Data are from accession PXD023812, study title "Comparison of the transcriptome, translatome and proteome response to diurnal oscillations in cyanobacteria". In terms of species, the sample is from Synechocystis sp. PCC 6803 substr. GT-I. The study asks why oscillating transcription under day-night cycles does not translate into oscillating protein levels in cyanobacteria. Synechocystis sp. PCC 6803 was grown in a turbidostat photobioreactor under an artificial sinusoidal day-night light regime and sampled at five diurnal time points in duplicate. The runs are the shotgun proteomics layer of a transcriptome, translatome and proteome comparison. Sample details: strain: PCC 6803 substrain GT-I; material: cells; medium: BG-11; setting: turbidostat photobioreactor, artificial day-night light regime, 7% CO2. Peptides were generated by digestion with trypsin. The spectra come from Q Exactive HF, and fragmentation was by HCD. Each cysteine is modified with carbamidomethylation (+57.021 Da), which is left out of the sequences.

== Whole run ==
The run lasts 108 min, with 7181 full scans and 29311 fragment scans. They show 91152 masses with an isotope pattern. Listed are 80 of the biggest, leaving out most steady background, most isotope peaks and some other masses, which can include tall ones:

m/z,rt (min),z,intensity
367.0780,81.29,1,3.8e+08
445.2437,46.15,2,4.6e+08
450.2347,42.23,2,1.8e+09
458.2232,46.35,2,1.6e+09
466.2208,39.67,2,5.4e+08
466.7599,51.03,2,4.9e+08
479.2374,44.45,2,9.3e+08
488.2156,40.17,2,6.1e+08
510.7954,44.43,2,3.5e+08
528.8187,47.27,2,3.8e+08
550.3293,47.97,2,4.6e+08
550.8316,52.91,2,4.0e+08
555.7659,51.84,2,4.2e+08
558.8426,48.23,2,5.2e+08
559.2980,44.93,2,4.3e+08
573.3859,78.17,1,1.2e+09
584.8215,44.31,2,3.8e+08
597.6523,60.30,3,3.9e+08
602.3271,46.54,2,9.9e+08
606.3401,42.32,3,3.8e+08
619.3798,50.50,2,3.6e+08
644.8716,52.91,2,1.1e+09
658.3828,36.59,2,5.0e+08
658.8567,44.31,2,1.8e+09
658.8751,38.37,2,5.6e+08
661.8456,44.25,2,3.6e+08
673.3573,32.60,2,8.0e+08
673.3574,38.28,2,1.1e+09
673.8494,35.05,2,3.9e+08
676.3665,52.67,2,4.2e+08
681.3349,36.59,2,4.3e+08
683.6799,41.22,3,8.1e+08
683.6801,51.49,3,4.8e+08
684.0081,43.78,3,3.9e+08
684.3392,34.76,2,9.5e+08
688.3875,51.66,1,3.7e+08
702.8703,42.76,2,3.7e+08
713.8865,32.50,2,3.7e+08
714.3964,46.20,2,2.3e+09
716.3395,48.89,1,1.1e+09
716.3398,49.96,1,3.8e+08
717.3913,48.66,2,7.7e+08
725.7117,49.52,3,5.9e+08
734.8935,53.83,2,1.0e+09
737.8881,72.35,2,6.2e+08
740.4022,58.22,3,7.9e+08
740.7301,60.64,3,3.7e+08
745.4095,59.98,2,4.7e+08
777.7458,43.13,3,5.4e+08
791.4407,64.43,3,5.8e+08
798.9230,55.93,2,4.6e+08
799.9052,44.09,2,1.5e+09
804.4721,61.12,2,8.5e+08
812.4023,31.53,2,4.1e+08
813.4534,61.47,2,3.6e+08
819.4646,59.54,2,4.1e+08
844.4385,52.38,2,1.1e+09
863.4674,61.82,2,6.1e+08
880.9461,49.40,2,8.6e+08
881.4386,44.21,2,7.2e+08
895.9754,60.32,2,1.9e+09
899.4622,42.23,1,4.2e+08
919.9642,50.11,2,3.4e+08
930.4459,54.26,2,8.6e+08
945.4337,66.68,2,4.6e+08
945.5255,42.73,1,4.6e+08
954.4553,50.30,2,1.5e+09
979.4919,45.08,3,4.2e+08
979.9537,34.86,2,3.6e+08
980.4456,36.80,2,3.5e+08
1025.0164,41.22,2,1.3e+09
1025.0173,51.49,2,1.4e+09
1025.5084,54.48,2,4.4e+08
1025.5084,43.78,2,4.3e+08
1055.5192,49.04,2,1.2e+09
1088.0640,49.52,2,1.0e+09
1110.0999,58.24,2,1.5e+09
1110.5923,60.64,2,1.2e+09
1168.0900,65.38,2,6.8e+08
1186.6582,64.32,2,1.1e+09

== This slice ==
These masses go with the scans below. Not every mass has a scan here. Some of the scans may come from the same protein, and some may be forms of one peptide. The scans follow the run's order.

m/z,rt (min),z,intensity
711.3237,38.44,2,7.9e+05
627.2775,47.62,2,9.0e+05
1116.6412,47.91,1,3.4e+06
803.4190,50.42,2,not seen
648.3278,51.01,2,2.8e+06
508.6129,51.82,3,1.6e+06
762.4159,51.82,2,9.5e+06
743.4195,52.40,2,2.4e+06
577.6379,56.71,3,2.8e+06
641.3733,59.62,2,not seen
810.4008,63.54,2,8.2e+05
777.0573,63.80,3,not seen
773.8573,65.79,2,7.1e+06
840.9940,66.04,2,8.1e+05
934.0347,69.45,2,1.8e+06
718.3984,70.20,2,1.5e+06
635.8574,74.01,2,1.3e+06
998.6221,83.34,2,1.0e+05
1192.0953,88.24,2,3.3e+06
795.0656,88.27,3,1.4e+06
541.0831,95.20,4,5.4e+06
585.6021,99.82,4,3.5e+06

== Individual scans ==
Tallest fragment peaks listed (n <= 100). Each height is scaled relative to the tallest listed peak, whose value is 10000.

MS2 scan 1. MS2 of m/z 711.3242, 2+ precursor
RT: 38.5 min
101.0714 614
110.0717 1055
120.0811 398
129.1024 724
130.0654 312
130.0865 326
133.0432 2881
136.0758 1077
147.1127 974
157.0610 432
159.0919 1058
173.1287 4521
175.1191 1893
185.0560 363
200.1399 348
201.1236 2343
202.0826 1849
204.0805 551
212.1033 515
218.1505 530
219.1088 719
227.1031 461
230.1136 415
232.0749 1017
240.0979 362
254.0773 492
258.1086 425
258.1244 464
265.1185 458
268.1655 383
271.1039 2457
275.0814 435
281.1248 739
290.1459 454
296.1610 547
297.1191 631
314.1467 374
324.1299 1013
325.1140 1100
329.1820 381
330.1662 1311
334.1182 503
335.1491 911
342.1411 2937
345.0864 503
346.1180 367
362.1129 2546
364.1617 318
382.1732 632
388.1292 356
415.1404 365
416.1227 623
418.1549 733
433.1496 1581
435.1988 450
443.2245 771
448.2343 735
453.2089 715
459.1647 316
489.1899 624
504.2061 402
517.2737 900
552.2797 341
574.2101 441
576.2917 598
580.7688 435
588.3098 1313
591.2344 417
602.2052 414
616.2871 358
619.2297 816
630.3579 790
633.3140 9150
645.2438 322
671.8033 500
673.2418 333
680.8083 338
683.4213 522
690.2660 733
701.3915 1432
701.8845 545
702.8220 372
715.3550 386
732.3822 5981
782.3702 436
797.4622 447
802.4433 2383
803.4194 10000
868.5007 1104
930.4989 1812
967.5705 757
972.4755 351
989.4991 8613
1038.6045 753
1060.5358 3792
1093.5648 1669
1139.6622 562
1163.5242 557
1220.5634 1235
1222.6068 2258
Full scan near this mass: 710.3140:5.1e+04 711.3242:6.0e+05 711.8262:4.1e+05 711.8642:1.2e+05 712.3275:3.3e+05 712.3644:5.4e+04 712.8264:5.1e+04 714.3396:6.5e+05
First choice: SNCAWAVGQLCR 99%
Annotation:
101.0714  imm(Q)
133.0432  imm(C(cam))
159.0919  imm(W)
175.1191  y1
185.0560  b2-NH3
202.0826  b2
204.0805  int(CA-CO)
232.0749  int(CA)
258.1244  int(AW)
275.0814  int(NC)
334.1182  a3
335.1491  y2
345.0864  b3-NH3
346.1180  int(NCA)
362.1129  b3
415.1404  b4-H2O
416.1227  b4-NH3
418.1549  int(CAW)
433.1496  b4
448.2343  y3
489.1899  int(CAWA)
576.2917  y4
591.2344  a5
602.2052  b5-NH3
616.2871  y5-NH3
619.2297  b5
633.3140  y5
673.2418  b6-NH3
690.2660  b6
715.3550  y6-NH3
732.3822  y6
803.4194  y7
972.4755  y8-NH3
989.4991  y8
1060.5358  y9
1220.5634  y10
Another precursor seems to contribute: TVEYQTLANIDR/2 at m/z 711.86, with b2 201.1236, y2 290.1459, b3 330.1662, y4 517.2737, y5 588.3098, y6 701.3915, y7 802.4433, y8 930.4989, y9 1093.5648, y10 1222.6068

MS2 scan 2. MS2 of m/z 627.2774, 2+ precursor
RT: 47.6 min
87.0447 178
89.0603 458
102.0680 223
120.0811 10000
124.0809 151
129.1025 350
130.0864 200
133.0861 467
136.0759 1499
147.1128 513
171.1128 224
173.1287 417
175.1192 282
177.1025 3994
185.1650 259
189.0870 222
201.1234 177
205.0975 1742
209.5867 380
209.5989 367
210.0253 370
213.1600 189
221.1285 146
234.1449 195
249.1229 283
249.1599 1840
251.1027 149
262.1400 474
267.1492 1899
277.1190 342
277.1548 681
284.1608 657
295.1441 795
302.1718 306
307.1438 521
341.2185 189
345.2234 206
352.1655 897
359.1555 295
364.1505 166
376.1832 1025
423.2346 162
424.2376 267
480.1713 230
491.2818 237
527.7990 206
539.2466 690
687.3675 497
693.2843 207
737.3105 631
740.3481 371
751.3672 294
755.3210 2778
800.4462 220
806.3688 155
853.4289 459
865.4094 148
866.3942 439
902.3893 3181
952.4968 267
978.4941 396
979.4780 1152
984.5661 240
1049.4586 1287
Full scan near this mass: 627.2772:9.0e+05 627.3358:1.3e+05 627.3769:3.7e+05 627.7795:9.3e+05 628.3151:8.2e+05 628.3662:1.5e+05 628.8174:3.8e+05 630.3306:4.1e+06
First choice: GFFFESYNDK 99%
Annotation:
120.0811  imm(F)
129.1025  y1-H2O
130.0864  y1-NH3
136.0759  imm(Y)
147.1128  y1
177.1025  a2
205.0975  b2
249.1229  int(FE-CO)
251.1027  int(SY)
262.1400  y2
267.1492  int(FF-CO)
277.1190  int(FE)
295.1441  int(FF)
352.1655  b3
359.1555  y3-NH3
364.1505  int(FES)
376.1832  y3
480.1713  int(SYND)
539.2466  y4
737.3105  y6-H2O
755.3210  y6
902.3893  y7
1049.4586  y8

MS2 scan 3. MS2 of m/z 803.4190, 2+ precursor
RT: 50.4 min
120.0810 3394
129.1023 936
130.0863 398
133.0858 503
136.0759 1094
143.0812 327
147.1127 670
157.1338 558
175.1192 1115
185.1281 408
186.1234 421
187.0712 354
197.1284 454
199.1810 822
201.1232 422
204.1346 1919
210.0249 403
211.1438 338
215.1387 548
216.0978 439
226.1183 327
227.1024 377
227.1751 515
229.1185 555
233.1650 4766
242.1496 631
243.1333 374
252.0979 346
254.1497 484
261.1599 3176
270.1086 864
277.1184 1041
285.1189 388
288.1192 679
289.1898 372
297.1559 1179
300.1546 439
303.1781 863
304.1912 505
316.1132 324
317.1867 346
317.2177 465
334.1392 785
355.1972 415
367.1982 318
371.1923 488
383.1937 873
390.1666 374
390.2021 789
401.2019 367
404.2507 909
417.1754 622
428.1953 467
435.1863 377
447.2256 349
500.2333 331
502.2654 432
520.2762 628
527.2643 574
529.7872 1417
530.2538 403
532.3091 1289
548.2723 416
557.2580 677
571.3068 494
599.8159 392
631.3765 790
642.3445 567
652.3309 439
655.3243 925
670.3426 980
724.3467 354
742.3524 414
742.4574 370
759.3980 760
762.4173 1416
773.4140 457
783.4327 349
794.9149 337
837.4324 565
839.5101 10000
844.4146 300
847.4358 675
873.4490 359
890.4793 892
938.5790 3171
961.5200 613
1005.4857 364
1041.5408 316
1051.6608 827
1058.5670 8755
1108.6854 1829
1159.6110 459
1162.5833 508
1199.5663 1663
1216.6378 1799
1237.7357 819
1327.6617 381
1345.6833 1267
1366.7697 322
First choice: LFEGTPAQMVQSIGK 99%
Annotation:
120.0810  imm(F)
129.1023  y1-H2O
130.0863  y1-NH3
147.1127  y1
186.1234  y2-H2O
187.0712  int(EG)
201.1232  int(SI)
204.1346  y2
216.0978  int(QS)
233.1650  a2
261.1599  b2
270.1086  int(EGT-H2O)
277.1184  int(FE)
288.1192  int(EGT)
297.1559  int(PAQ)
317.2177  y3
334.1392  int(FEG)
390.2021  b3
404.2507  y4
428.1953  int(PAQM)
435.1863  int(FEGT)
447.2256  b4
520.2762  a5
527.2643  int(PAQMV)
529.7872  y10²⁺
532.3091  y5
548.2723  b5
571.3068  y11-H2O²⁺
599.8159  y12-H2O²⁺
631.3765  y6
655.3243  int(PAQMVQ)
762.4173  y7
844.4146  b8
873.4490  y8-NH3
890.4793  y8
961.5200  y9
1041.5408  y10-NH3
1058.5670  y10
1159.6110  y11
1216.6378  y12
1327.6617  y13-H2O
1345.6833  y13

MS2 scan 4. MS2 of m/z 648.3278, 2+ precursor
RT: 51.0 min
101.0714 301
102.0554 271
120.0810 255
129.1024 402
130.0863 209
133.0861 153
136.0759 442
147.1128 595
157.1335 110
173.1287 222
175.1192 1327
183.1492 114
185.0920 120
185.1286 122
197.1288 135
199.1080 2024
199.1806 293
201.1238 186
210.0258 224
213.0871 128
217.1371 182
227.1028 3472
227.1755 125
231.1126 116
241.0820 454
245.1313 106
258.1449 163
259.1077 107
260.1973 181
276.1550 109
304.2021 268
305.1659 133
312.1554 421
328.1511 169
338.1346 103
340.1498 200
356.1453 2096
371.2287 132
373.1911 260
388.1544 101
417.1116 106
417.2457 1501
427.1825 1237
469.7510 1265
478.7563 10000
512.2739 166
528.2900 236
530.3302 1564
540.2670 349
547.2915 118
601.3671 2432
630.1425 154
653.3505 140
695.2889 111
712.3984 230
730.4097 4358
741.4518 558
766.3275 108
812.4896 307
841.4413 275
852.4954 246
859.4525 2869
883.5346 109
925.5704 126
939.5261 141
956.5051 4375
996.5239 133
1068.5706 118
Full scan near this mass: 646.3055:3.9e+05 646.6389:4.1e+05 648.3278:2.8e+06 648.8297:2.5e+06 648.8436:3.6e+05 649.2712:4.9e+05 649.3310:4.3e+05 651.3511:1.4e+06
First choice: [Gln->pyro-Glu]-QEVPEEALIER 99%
Annotation:
101.0714  imm(Q)
102.0554  imm(E)
157.1335  int(AL-CO)
175.1192  y1
185.1286  int(AL)
197.1288  int(VP)
199.1080  int(PE-CO)
199.1806  int(LI-CO)
213.0871  a2
227.1028  int(PE)
227.1755  int(LI)
241.0820  b2
312.1554  a3
338.1346  int(PEE-H2O)
340.1498  b3
356.1453  int(PEE)
417.2457  y3
427.1825  int(PEEA)
469.7510  y8-H2O²⁺
478.7563  y8²⁺
528.2900  y9²⁺
530.3302  y4
540.2670  int(PEEAL)
601.3671  y5
653.3505  int(PEEALI)
695.2889  b6
712.3984  y6-H2O
730.4097  y6
766.3275  b7
841.4413  y7-H2O
859.4525  y7
956.5051  y8

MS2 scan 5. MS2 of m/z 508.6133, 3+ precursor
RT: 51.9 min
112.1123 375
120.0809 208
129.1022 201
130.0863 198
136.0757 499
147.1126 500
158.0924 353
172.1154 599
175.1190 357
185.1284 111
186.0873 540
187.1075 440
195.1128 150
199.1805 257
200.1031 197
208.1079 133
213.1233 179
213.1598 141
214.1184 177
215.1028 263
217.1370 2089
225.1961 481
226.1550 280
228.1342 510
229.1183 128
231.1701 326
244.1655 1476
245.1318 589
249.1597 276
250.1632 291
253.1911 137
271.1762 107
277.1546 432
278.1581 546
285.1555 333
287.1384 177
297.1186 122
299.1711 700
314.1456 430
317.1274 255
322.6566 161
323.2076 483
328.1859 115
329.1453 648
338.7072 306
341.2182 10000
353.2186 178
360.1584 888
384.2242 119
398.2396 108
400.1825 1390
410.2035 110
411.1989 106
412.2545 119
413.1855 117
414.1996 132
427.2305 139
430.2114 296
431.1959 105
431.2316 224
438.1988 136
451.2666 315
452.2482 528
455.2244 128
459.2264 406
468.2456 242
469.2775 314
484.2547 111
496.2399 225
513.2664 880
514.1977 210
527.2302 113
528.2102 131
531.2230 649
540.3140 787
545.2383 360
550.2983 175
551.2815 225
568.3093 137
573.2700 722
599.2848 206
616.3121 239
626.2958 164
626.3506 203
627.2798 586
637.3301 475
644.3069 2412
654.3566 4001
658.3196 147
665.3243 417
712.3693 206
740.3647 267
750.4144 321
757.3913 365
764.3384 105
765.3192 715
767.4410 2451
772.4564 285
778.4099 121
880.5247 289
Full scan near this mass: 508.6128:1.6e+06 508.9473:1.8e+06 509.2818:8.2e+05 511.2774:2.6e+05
First choice: MIDVNALINAQPPK 99%
Annotation:
129.1022  y1-H2O
130.0863  y1-NH3
147.1126  y1
158.0924  int(NA-CO)
185.1284  int(AL)
186.0873  int(NA)
187.1075  int(DV-CO)
195.1128  int(PP)
200.1031  int(AQ)
214.1184  int(VN)
215.1028  int(DV)
217.1370  a2
226.1550  y2-H2O
228.1342  int(IN)
229.1183  int(ID)
244.1655  y2
245.1318  b2
285.1555  int(VNA)
299.1711  int(NAL)
314.1456  int(NAQ)
323.2076  y3-H2O
328.1859  int(IDV)
329.1453  int(DVN)
341.2182  y3
360.1584  b3
384.2242  y7²⁺
398.2396  int(VNAL)
400.1825  int(DVNA)
411.1989  int(NAQP)
412.2545  int(NALI)
427.2305  int(INAQ)
431.2316  a4
451.2666  y4-H2O
452.2482  y4-NH3
459.2264  b4
469.2775  y4
540.3140  y5
573.2700  b5
616.3121  a6
626.2958  b6-H2O
627.2798  b6-NH3
637.3301  y6-NH3
644.3069  b6
654.3566  y6
740.3647  b7-NH3
750.4144  y7-NH3
757.3913  b7
767.4410  y7
880.5247  y8

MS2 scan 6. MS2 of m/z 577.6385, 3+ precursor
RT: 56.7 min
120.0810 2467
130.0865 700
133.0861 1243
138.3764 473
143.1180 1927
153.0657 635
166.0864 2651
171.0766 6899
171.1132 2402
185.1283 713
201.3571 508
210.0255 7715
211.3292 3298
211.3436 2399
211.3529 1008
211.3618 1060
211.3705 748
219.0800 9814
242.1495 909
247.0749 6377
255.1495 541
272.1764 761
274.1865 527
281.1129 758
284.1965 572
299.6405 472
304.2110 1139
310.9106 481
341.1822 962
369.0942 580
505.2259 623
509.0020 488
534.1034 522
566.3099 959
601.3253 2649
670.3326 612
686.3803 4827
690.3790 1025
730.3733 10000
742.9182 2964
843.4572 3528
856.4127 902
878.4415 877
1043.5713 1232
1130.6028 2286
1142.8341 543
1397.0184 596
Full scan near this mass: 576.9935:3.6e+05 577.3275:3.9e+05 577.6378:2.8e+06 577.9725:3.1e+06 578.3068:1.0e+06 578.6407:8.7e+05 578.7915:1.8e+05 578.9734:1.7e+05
First choice: DMLGLASSLLPKDQDK 99%
Annotation:
130.0865  y1-NH3
143.1180  int(LG-CO)
171.1132  int(LG)
185.1283  int(LA)
219.0800  a2
242.1495  int(GLA)
247.0749  b2
284.1965  int(LGL)
341.1822  int(PKD)
505.2259  y4
601.3253  y11²⁺
686.3803  y13²⁺
730.3733  y6
742.9182  y14²⁺
843.4572  y7
1043.5713  y9
1130.6028  y10

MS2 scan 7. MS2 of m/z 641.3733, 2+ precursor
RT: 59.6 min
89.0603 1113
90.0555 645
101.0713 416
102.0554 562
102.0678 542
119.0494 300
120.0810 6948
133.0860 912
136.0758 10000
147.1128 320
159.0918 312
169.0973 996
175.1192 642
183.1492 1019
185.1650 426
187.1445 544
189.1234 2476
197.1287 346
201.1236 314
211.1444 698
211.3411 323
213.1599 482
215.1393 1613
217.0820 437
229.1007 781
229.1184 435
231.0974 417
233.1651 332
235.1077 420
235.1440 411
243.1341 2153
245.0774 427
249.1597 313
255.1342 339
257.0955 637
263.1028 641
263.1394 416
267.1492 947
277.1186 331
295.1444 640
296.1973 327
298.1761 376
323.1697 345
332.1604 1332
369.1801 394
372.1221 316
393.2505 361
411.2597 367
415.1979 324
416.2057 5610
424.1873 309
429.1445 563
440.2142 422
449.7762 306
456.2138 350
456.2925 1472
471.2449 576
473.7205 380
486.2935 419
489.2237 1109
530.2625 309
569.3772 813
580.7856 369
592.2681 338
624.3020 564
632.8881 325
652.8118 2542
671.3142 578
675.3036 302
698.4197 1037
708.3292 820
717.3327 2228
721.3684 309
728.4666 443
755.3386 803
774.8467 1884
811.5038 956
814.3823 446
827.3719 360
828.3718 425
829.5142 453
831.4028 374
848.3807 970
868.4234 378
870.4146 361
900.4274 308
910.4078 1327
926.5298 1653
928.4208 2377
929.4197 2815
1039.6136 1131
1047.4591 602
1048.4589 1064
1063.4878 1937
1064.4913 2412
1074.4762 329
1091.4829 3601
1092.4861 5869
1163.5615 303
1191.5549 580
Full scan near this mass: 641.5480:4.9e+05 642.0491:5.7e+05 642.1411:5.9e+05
First choice: LEIDLEIPLAR 90%
Annotation:
102.0554  imm(E)
175.1192  y1
215.1393  a2
243.1341  b2
456.2925  y4
471.2449  b4
569.3772  y5
698.4197  y6
811.5038  y7
926.5298  y8
1039.6136  y9

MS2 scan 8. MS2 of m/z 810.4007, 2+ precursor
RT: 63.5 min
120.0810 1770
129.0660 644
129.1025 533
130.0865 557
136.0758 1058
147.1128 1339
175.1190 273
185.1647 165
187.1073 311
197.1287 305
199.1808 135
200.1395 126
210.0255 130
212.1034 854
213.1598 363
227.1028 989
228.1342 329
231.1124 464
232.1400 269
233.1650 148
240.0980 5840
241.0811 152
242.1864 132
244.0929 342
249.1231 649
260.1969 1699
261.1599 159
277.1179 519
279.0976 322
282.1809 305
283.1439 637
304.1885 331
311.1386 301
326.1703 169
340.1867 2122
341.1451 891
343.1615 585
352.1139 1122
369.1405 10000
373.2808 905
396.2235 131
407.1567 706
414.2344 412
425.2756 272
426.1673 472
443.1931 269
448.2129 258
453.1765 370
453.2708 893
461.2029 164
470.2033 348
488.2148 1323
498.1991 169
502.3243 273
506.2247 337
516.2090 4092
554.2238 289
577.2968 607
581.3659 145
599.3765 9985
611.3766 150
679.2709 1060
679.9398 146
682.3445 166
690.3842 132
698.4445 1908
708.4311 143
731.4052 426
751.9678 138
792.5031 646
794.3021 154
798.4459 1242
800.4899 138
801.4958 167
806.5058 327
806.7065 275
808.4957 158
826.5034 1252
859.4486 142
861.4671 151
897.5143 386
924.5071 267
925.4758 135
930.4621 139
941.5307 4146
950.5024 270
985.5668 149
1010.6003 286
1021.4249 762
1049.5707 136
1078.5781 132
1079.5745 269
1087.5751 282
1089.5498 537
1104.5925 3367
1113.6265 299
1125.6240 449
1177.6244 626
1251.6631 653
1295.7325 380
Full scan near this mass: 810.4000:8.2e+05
First choice: [Gln->pyro-Glu]-QQEFYDQVPEILK 99%
Annotation:
120.0810  imm(F)
129.1025  y1-H2O
130.0865  y1-NH3
136.0758  imm(Y)
147.1128  y1
197.1287  int(VP)
200.1395  int(QV-CO)
212.1034  a2
227.1028  int(PE)
228.1342  int(QV)
240.0980  b2
242.1864  y2-H2O
244.0929  int(DQ)
249.1231  int(EF-CO)
260.1969  y2
277.1179  int(EF)
279.0976  int(YD)
283.1439  int(FY-CO)
311.1386  int(FY)
326.1703  int(VPE)
340.1867  int(PEI)
341.1451  a3
343.1615  int(DQV)
352.1139  b3-NH3
369.1405  b3
373.2808  y3
407.1567  int(YDQ)
426.1673  int(FYD)
453.2708  int(PEIL)
488.2148  a4
498.1991  b4-H2O
502.3243  y4
506.2247  int(YDQV)
516.2090  b4
554.2238  int(FYDQ)
581.3659  y5-H2O
599.3765  y5
679.2709  b5
682.3445  y11-NH3²⁺
698.4445  y6
794.3021  b6
808.4957  y7-H2O
826.5034  y7
924.5071  y8-NH3
941.5307  y8
1021.4249  b8
1087.5751  y9-NH3
1104.5925  y9
1251.6631  y10

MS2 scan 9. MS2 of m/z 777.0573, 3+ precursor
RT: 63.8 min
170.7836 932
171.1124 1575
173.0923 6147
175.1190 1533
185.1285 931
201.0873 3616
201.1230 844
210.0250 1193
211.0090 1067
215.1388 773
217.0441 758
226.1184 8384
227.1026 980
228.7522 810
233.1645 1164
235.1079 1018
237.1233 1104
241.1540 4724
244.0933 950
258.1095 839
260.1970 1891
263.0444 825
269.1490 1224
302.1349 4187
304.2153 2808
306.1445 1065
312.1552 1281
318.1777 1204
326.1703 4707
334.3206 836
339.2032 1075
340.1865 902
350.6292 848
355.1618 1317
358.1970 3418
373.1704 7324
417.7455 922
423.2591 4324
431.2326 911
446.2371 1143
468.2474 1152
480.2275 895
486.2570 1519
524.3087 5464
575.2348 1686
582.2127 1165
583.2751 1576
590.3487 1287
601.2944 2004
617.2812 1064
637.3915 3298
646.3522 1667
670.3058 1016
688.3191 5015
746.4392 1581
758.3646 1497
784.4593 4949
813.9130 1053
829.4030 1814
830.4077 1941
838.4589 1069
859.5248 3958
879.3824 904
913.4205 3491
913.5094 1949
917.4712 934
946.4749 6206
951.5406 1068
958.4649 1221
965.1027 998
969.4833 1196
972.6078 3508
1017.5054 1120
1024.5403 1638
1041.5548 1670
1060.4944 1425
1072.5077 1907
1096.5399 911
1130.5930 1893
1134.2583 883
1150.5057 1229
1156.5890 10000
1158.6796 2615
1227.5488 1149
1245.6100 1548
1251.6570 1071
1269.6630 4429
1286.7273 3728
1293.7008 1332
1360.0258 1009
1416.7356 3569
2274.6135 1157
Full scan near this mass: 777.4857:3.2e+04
First choice: TAEAIDSPQFLDQEFITYIK 99%
Annotation:
173.0923  b2
185.1285  int(AI)
201.0873  int(AE)
215.1388  int(IT)
226.1184  int(PQ)
244.0933  int(DQ)
258.1095  int(QE)
260.1970  y2
302.1349  b3
355.1618  b4-H2O
373.1704  b4
423.2591  y3
468.2474  b5-H2O
486.2570  b5
524.3087  y4
583.2751  b6-H2O
601.2944  int(PQFLD)
637.3915  y5
670.3058  b7-H2O
688.3191  b7
784.4593  y6
913.4205  b9
913.5094  y7
1024.5403  y8-NH3
1041.5548  y8
1060.4944  b10
1156.5890  y9
1251.6570  y10-H2O
1269.6630  y10
1416.7356  y11

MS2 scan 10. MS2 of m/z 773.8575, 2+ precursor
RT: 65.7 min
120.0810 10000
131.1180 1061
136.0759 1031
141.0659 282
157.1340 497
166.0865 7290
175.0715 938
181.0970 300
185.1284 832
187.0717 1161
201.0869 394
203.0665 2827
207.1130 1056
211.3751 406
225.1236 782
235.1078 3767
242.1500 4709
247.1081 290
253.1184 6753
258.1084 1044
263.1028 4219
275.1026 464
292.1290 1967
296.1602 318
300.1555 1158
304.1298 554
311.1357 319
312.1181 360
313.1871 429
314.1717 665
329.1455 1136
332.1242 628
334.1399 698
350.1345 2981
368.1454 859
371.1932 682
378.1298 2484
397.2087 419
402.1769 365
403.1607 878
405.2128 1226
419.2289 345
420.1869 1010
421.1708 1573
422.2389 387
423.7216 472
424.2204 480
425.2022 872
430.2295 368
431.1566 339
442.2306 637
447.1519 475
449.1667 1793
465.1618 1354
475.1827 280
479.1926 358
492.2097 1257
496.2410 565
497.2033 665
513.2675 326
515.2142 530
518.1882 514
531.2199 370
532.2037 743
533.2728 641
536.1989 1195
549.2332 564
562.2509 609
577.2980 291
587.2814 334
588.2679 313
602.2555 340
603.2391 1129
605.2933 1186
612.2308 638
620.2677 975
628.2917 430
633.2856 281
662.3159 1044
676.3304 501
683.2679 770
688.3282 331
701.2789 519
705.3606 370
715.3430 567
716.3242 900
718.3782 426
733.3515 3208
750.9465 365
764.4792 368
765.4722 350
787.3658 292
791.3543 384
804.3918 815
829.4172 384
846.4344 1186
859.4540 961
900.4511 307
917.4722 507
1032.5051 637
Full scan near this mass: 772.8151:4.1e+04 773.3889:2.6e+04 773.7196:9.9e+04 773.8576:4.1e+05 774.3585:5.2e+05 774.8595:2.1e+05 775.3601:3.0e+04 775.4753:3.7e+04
First choice: IQYQEALADFDSF 99%
Annotation:
120.0810  imm(F)
136.0759  imm(Y)
157.1340  int(AL-CO)
166.0865  y1
175.0715  int(DS-CO)
185.1284  int(AL)
187.0717  int(AD)
201.0869  int(EA)
203.0665  int(DS)
225.1236  b2-NH3
235.1078  y2-H2O
242.1500  b2
253.1184  y2
258.1084  int(QE)
263.1028  int(DF)
292.1290  int(QY)
296.1602  int(EAL-H2O)
300.1555  int(LAD)
311.1357  int(QEA-H2O)
314.1717  int(EAL)
329.1455  int(QEA)
334.1399  int(ADF)
350.1345  y3-H2O
368.1454  y3
371.1932  int(ALAD)
378.1298  int(DFD)
403.1607  int(YQE-H2O)
405.2128  b3
420.1869  int(QYQ)
421.1708  int(YQE)
442.2306  int(QEAL)
449.1667  int(ADFD)
465.1618  int(DFDS)
492.2097  int(YQEA)
497.2033  y4-H2O
515.2142  y4
533.2728  b4
549.2332  int(QYQE)
612.2308  y5-H2O
662.3159  b5
683.2679  y6-H2O
701.2789  y6
705.3606  a6
715.3430  b6-H2O
716.3242  b6-NH3
733.3515  b6
829.4172  b7-NH3
846.4344  b7
900.4511  b8-NH3
917.4722  b8
1032.5051  b9

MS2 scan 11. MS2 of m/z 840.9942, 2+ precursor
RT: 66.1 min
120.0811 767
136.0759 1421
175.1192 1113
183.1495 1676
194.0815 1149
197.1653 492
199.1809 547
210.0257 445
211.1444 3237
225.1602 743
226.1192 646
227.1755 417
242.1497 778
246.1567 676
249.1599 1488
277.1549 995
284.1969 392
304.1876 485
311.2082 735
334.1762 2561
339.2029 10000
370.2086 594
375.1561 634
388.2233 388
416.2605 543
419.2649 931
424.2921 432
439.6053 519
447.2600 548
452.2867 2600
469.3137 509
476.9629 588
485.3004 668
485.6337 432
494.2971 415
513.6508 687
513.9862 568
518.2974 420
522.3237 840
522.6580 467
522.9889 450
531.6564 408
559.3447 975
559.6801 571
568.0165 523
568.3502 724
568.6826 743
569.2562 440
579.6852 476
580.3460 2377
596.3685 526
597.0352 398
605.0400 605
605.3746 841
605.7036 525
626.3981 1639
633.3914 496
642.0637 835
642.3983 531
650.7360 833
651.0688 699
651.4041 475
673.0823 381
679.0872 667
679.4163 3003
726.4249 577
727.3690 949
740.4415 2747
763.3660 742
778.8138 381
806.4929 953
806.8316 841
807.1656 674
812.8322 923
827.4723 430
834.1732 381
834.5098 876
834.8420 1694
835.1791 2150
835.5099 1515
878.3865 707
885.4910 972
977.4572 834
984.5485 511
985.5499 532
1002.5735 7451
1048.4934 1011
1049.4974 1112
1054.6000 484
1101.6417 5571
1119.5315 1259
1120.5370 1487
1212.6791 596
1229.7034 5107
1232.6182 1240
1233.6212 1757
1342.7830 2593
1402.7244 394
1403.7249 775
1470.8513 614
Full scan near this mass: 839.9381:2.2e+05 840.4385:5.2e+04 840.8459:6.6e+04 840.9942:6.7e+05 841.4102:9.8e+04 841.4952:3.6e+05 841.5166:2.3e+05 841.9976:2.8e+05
First choice: [Delta:H(2)C(2)]-IAQLQVYVNPIAVAR 90%
Annotation:
136.0759  imm(Y)
175.1192  y1
183.1495  a2
211.1444  b2
242.1497  int(QL)
246.1567  y2
284.1969  int(IAV)
311.2082  a3
339.2029  b3
370.2086  int(QLQ)
416.2605  y4
424.2921  a4
452.2867  b4
580.3460  b5
626.3981  y6
679.4163  b6
740.4415  y7
985.5499  y9-NH3
1002.5735  y9
1101.6417  y10
1212.6791  y11-NH3
1229.7034  y11
1342.7830  y12
1470.8513  y13

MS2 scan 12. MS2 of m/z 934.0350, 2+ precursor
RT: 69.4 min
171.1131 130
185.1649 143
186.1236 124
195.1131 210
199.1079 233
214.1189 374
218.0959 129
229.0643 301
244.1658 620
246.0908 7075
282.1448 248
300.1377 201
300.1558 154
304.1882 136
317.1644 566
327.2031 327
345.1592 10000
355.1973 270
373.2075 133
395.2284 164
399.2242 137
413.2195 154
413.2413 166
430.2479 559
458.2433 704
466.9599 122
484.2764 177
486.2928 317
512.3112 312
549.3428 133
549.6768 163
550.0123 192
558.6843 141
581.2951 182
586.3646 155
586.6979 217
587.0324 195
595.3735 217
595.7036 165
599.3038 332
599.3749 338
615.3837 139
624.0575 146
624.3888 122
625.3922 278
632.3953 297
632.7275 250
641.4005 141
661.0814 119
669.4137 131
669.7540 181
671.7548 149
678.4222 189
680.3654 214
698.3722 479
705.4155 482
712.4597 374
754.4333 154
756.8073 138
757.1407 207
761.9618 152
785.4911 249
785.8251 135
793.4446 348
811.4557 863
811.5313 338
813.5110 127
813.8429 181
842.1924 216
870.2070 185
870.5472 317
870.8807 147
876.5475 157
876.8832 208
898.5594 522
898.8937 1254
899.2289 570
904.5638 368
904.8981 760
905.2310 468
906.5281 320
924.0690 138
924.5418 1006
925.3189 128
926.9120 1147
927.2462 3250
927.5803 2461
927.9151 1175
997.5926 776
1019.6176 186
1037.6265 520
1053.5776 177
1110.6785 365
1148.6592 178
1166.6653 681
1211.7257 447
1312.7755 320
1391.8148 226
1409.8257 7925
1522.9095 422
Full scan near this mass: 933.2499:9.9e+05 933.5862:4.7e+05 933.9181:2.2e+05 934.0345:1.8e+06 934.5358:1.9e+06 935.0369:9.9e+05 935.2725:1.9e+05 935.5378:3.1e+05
First choice: MNVIPTTIADVLILEPK 99%
Annotation:
171.1131  int(PT-CO)
186.1236  int(NV-CO)
199.1079  int(PT)
214.1189  int(NV)
218.0959  a2
229.0643  b2-NH3
244.1658  y2
246.0908  b2
282.1448  int(PTT-H2O)
300.1558  int(PTT)
317.1644  a3
327.2031  int(NVI)
345.1592  b3
355.1973  y3-H2O
373.2075  y3
399.2242  int(IADV)
413.2413  int(IPTT)
430.2479  a4
458.2433  b4
484.2764  int(PTTIA)
486.2928  y4
599.3038  int(PTTIAD)
599.3749  y5
705.4155  y13²⁺
712.4597  y6
761.9618  y14²⁺
811.5313  y7
997.5926  y9
1110.6785  y10
1211.7257  y11
1312.7755  y12
1391.8148  y13-H2O
1409.8257  y13
1522.9095  y14

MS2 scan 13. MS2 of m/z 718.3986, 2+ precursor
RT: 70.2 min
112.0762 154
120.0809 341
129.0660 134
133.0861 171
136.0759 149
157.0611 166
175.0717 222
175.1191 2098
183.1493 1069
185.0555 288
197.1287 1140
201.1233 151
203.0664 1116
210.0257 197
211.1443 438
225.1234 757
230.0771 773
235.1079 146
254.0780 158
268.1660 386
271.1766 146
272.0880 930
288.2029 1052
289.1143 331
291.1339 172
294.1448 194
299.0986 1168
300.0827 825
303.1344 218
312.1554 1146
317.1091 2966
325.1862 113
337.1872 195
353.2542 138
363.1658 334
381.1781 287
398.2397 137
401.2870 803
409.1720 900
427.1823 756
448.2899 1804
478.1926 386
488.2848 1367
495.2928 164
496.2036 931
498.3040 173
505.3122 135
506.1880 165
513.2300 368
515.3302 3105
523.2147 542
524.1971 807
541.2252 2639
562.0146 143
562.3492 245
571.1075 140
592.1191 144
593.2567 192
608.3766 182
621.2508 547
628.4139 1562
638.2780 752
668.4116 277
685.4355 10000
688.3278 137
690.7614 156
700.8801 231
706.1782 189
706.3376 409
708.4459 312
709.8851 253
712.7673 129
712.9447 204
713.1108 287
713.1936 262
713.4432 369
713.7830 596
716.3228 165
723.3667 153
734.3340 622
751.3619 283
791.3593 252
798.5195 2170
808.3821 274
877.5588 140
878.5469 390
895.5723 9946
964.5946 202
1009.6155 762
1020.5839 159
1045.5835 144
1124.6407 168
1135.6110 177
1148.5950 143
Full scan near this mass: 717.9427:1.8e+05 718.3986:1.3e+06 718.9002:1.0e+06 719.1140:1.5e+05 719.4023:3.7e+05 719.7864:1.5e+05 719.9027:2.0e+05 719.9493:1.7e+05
First choice: [Gln->pyro-Glu]-QISDNPLGLNLLR 99%
Annotation:
175.0717  int(SD-CO)
175.1191  y1
183.1493  int(PL-CO)
185.0555  int(SD-H2O)
197.1287  a2
201.1233  int(IS)
203.0664  int(SD)
211.1443  int(PL)
225.1234  b2
230.0771  int(DN)
268.1660  int(PLG)
271.1766  y2-NH3
288.2029  y2
294.1448  b3-H2O
299.0986  int(SDN-H2O)
312.1554  b3
317.1091  int(SDN)
325.1862  int(NPL)
398.2397  int(LGLN)
401.2870  y3
409.1720  b4-H2O
427.1823  b4
448.2899  y8²⁺
495.2928  int(PLGLN)
498.3040  y4-NH3
505.3122  y9²⁺
513.2300  a5
515.3302  y4
523.2147  b5-H2O
524.1971  b5-NH3
541.2252  b5
608.3766  int(PLGLNL)
621.2508  b6-NH3
628.4139  y5
638.2780  b6
668.4116  y6-NH3
685.4355  y6
709.8851  p-NH3²⁺
723.3667  a7
734.3340  b7-NH3
751.3619  b7
791.3593  b8-NH3
798.5195  y7
808.3821  b8
878.5469  y8-NH3
895.5723  y8
1009.6155  y9
1124.6407  y10
1148.5950  b11

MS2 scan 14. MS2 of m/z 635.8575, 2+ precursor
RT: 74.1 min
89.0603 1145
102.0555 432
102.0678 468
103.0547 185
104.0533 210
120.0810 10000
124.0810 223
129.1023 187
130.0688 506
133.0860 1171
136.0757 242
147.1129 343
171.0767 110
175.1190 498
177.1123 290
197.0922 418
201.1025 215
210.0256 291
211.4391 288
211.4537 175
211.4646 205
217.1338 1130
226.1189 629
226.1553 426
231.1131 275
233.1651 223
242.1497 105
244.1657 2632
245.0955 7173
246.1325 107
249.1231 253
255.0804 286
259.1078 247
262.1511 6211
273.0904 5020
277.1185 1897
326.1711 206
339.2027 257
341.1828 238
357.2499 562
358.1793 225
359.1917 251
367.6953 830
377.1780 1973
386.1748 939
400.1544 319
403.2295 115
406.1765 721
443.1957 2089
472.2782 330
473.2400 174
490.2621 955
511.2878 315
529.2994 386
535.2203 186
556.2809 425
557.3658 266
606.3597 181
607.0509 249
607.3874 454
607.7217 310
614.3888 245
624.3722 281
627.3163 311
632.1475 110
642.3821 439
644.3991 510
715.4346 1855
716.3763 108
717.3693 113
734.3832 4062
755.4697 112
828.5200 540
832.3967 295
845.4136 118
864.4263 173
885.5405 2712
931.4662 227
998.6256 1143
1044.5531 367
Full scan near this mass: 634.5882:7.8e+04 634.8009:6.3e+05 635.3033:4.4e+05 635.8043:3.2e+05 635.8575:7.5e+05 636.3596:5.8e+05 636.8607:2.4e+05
First choice: [Delta:H(2)C(2)]-DMLGLASSLLPK 85%
Annotation:
104.0533  imm(M)
129.1023  y1-H2O
147.1129  y1
226.1553  y2-H2O
242.1497  int(GLA)
244.1657  y2
245.0955  a2
255.0804  b2-H2O
273.0904  b2
357.2499  y3
358.1793  a3
359.1917  int(LASS)
386.1748  b3
443.1957  b4
556.2809  b5
557.3658  y5
627.3163  b6
644.3991  y6
715.4346  y7
828.5200  y8
885.5405  y9
998.6256  y10

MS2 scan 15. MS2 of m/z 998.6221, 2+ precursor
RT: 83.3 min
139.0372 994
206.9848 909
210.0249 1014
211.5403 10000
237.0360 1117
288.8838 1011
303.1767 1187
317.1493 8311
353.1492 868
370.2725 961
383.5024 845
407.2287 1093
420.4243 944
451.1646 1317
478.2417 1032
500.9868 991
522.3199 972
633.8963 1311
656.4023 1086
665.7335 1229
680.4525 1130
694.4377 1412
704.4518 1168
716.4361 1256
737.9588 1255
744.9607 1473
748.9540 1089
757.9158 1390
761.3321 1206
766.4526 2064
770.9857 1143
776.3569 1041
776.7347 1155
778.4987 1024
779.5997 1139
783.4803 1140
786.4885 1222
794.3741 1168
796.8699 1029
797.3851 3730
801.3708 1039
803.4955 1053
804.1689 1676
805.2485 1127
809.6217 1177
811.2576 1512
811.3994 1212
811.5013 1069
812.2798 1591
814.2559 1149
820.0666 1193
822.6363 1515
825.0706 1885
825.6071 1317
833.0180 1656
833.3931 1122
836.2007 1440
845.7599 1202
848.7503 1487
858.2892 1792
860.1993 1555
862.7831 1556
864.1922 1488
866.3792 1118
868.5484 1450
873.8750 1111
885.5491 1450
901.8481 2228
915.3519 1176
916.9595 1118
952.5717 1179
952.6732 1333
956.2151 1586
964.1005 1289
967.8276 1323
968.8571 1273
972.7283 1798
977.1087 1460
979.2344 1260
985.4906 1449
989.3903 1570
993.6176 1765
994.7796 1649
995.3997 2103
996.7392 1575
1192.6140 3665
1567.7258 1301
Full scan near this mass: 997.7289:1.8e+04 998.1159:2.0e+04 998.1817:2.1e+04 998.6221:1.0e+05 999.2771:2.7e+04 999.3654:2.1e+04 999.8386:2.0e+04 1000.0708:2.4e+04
First choice: unidentified

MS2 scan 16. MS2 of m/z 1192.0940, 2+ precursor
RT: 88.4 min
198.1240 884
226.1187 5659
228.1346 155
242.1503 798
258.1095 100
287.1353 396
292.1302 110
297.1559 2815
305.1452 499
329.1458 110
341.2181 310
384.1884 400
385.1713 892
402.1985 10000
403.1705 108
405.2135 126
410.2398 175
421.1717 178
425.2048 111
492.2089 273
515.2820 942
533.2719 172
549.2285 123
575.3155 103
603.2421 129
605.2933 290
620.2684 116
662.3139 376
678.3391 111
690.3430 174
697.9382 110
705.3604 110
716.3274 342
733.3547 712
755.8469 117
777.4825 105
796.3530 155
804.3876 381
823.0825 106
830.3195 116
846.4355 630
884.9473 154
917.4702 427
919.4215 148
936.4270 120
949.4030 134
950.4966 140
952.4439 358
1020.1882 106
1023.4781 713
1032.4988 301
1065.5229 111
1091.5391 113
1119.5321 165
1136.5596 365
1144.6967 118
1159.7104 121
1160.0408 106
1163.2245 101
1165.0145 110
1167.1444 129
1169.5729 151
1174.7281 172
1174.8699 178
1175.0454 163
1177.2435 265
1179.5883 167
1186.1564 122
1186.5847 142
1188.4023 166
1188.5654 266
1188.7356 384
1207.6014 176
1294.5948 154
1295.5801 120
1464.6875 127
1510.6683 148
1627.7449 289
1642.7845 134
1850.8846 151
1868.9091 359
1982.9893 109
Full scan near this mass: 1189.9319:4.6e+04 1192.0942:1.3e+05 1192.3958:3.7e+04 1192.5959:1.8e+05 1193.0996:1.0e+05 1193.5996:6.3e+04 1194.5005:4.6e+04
Against scan 10, this peptide measures about 836.47 Da heavier. Recurring here: scan 10's b2, b3, b4, b5, b6, b7, b8 and b9.
First choice: IQYQEALADFDSFLNLLPQAS 99%
Annotation:
198.1240  int(PQ-CO)
226.1187  int(PQ)
228.1346  int(LN)
242.1503  b2
258.1095  int(QE)
287.1353  y3-H2O
292.1302  int(QY)
297.1559  int(PQA)
305.1452  y3
329.1458  int(QEA)
341.2181  int(LNL)
384.1884  y4-H2O
385.1713  y4-NH3
402.1985  y4
405.2135  b3
410.2398  int(LPQA)
421.1717  int(YQE)
492.2089  int(YQEA)
515.2820  y5
533.2719  b4
549.2285  int(QYQE)
662.3139  b5
705.3604  a6
716.3274  b6-NH3
733.3547  b6
846.4355  b7
917.4702  b8
1032.4988  b9
1294.5948  b11
1868.9091  b16

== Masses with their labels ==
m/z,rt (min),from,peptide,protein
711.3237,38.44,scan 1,SNCAWAVGQLCR,Slr1098 protein (P72742)
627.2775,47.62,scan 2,GFFFESYNDK,rfbC
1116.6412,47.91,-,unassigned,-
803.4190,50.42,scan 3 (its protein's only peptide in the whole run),LFEGTPAQMVQSIGK,gloB (rests on one peptide)
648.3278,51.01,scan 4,[Gln->pyro-Glu]-QEVPEEALIER,Slr0209 protein (Q55782)
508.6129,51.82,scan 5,MIDVNALINAQPPK,Slr0147 protein (P74446)
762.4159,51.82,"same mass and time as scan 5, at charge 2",MIDVNALINAQPPK,Slr0147 protein (P74446)
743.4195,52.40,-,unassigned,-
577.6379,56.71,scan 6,DMLGLASSLLPKDQDK,psbQ
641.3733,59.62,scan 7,LEIDLEIPLAR,thrB
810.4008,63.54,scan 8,[Gln->pyro-Glu]-QQEFYDQVPEILK,Slr0209 protein (Q55782)
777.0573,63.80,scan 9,TAEAIDSPQFLDQEFITYIK,Slr0209 protein (Q55782)
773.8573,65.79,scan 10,IQYQEALADFDSF,psbQ
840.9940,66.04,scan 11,[Delta:H(2)C(2)]-IAQLQVYVNPIAVAR,psbQ
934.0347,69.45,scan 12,MNVIPTTIADVLILEPK,rfbC
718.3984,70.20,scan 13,[Gln->pyro-Glu]-QISDNPLGLNLLR,Slr0209 protein (Q55782)
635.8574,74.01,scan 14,[Delta:H(2)C(2)]-DMLGLASSLLPK,psbQ
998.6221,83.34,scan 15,unassigned,-
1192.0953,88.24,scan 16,IQYQEALADFDSFLNLLPQAS,psbQ
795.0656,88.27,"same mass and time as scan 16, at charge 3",IQYQEALADFDSFLNLLPQAS,psbQ
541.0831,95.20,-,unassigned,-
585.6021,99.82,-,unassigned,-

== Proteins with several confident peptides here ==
- Scans 2 and 12: 2 peptides of dTDP-4-dehydrorhamnose 3,5-epimerase (rfbC, P74488). These scans cover residues 1-17 and 24-33 of its 182 residues.
- Scans 4, 8, 9 and 13: 4 peptides of Slr0209 protein (slr0209, Q55782). These scans cover residues 40-50, 63-82, 129-141 and 182-194 of its 348 residues.
- Scans 6, 10, 11, 14 and 16: 5 peptides of CyanoQ (psbQ, P73048). These scans cover residues 38-52, 85-100 and 129-149 of its 149 residues.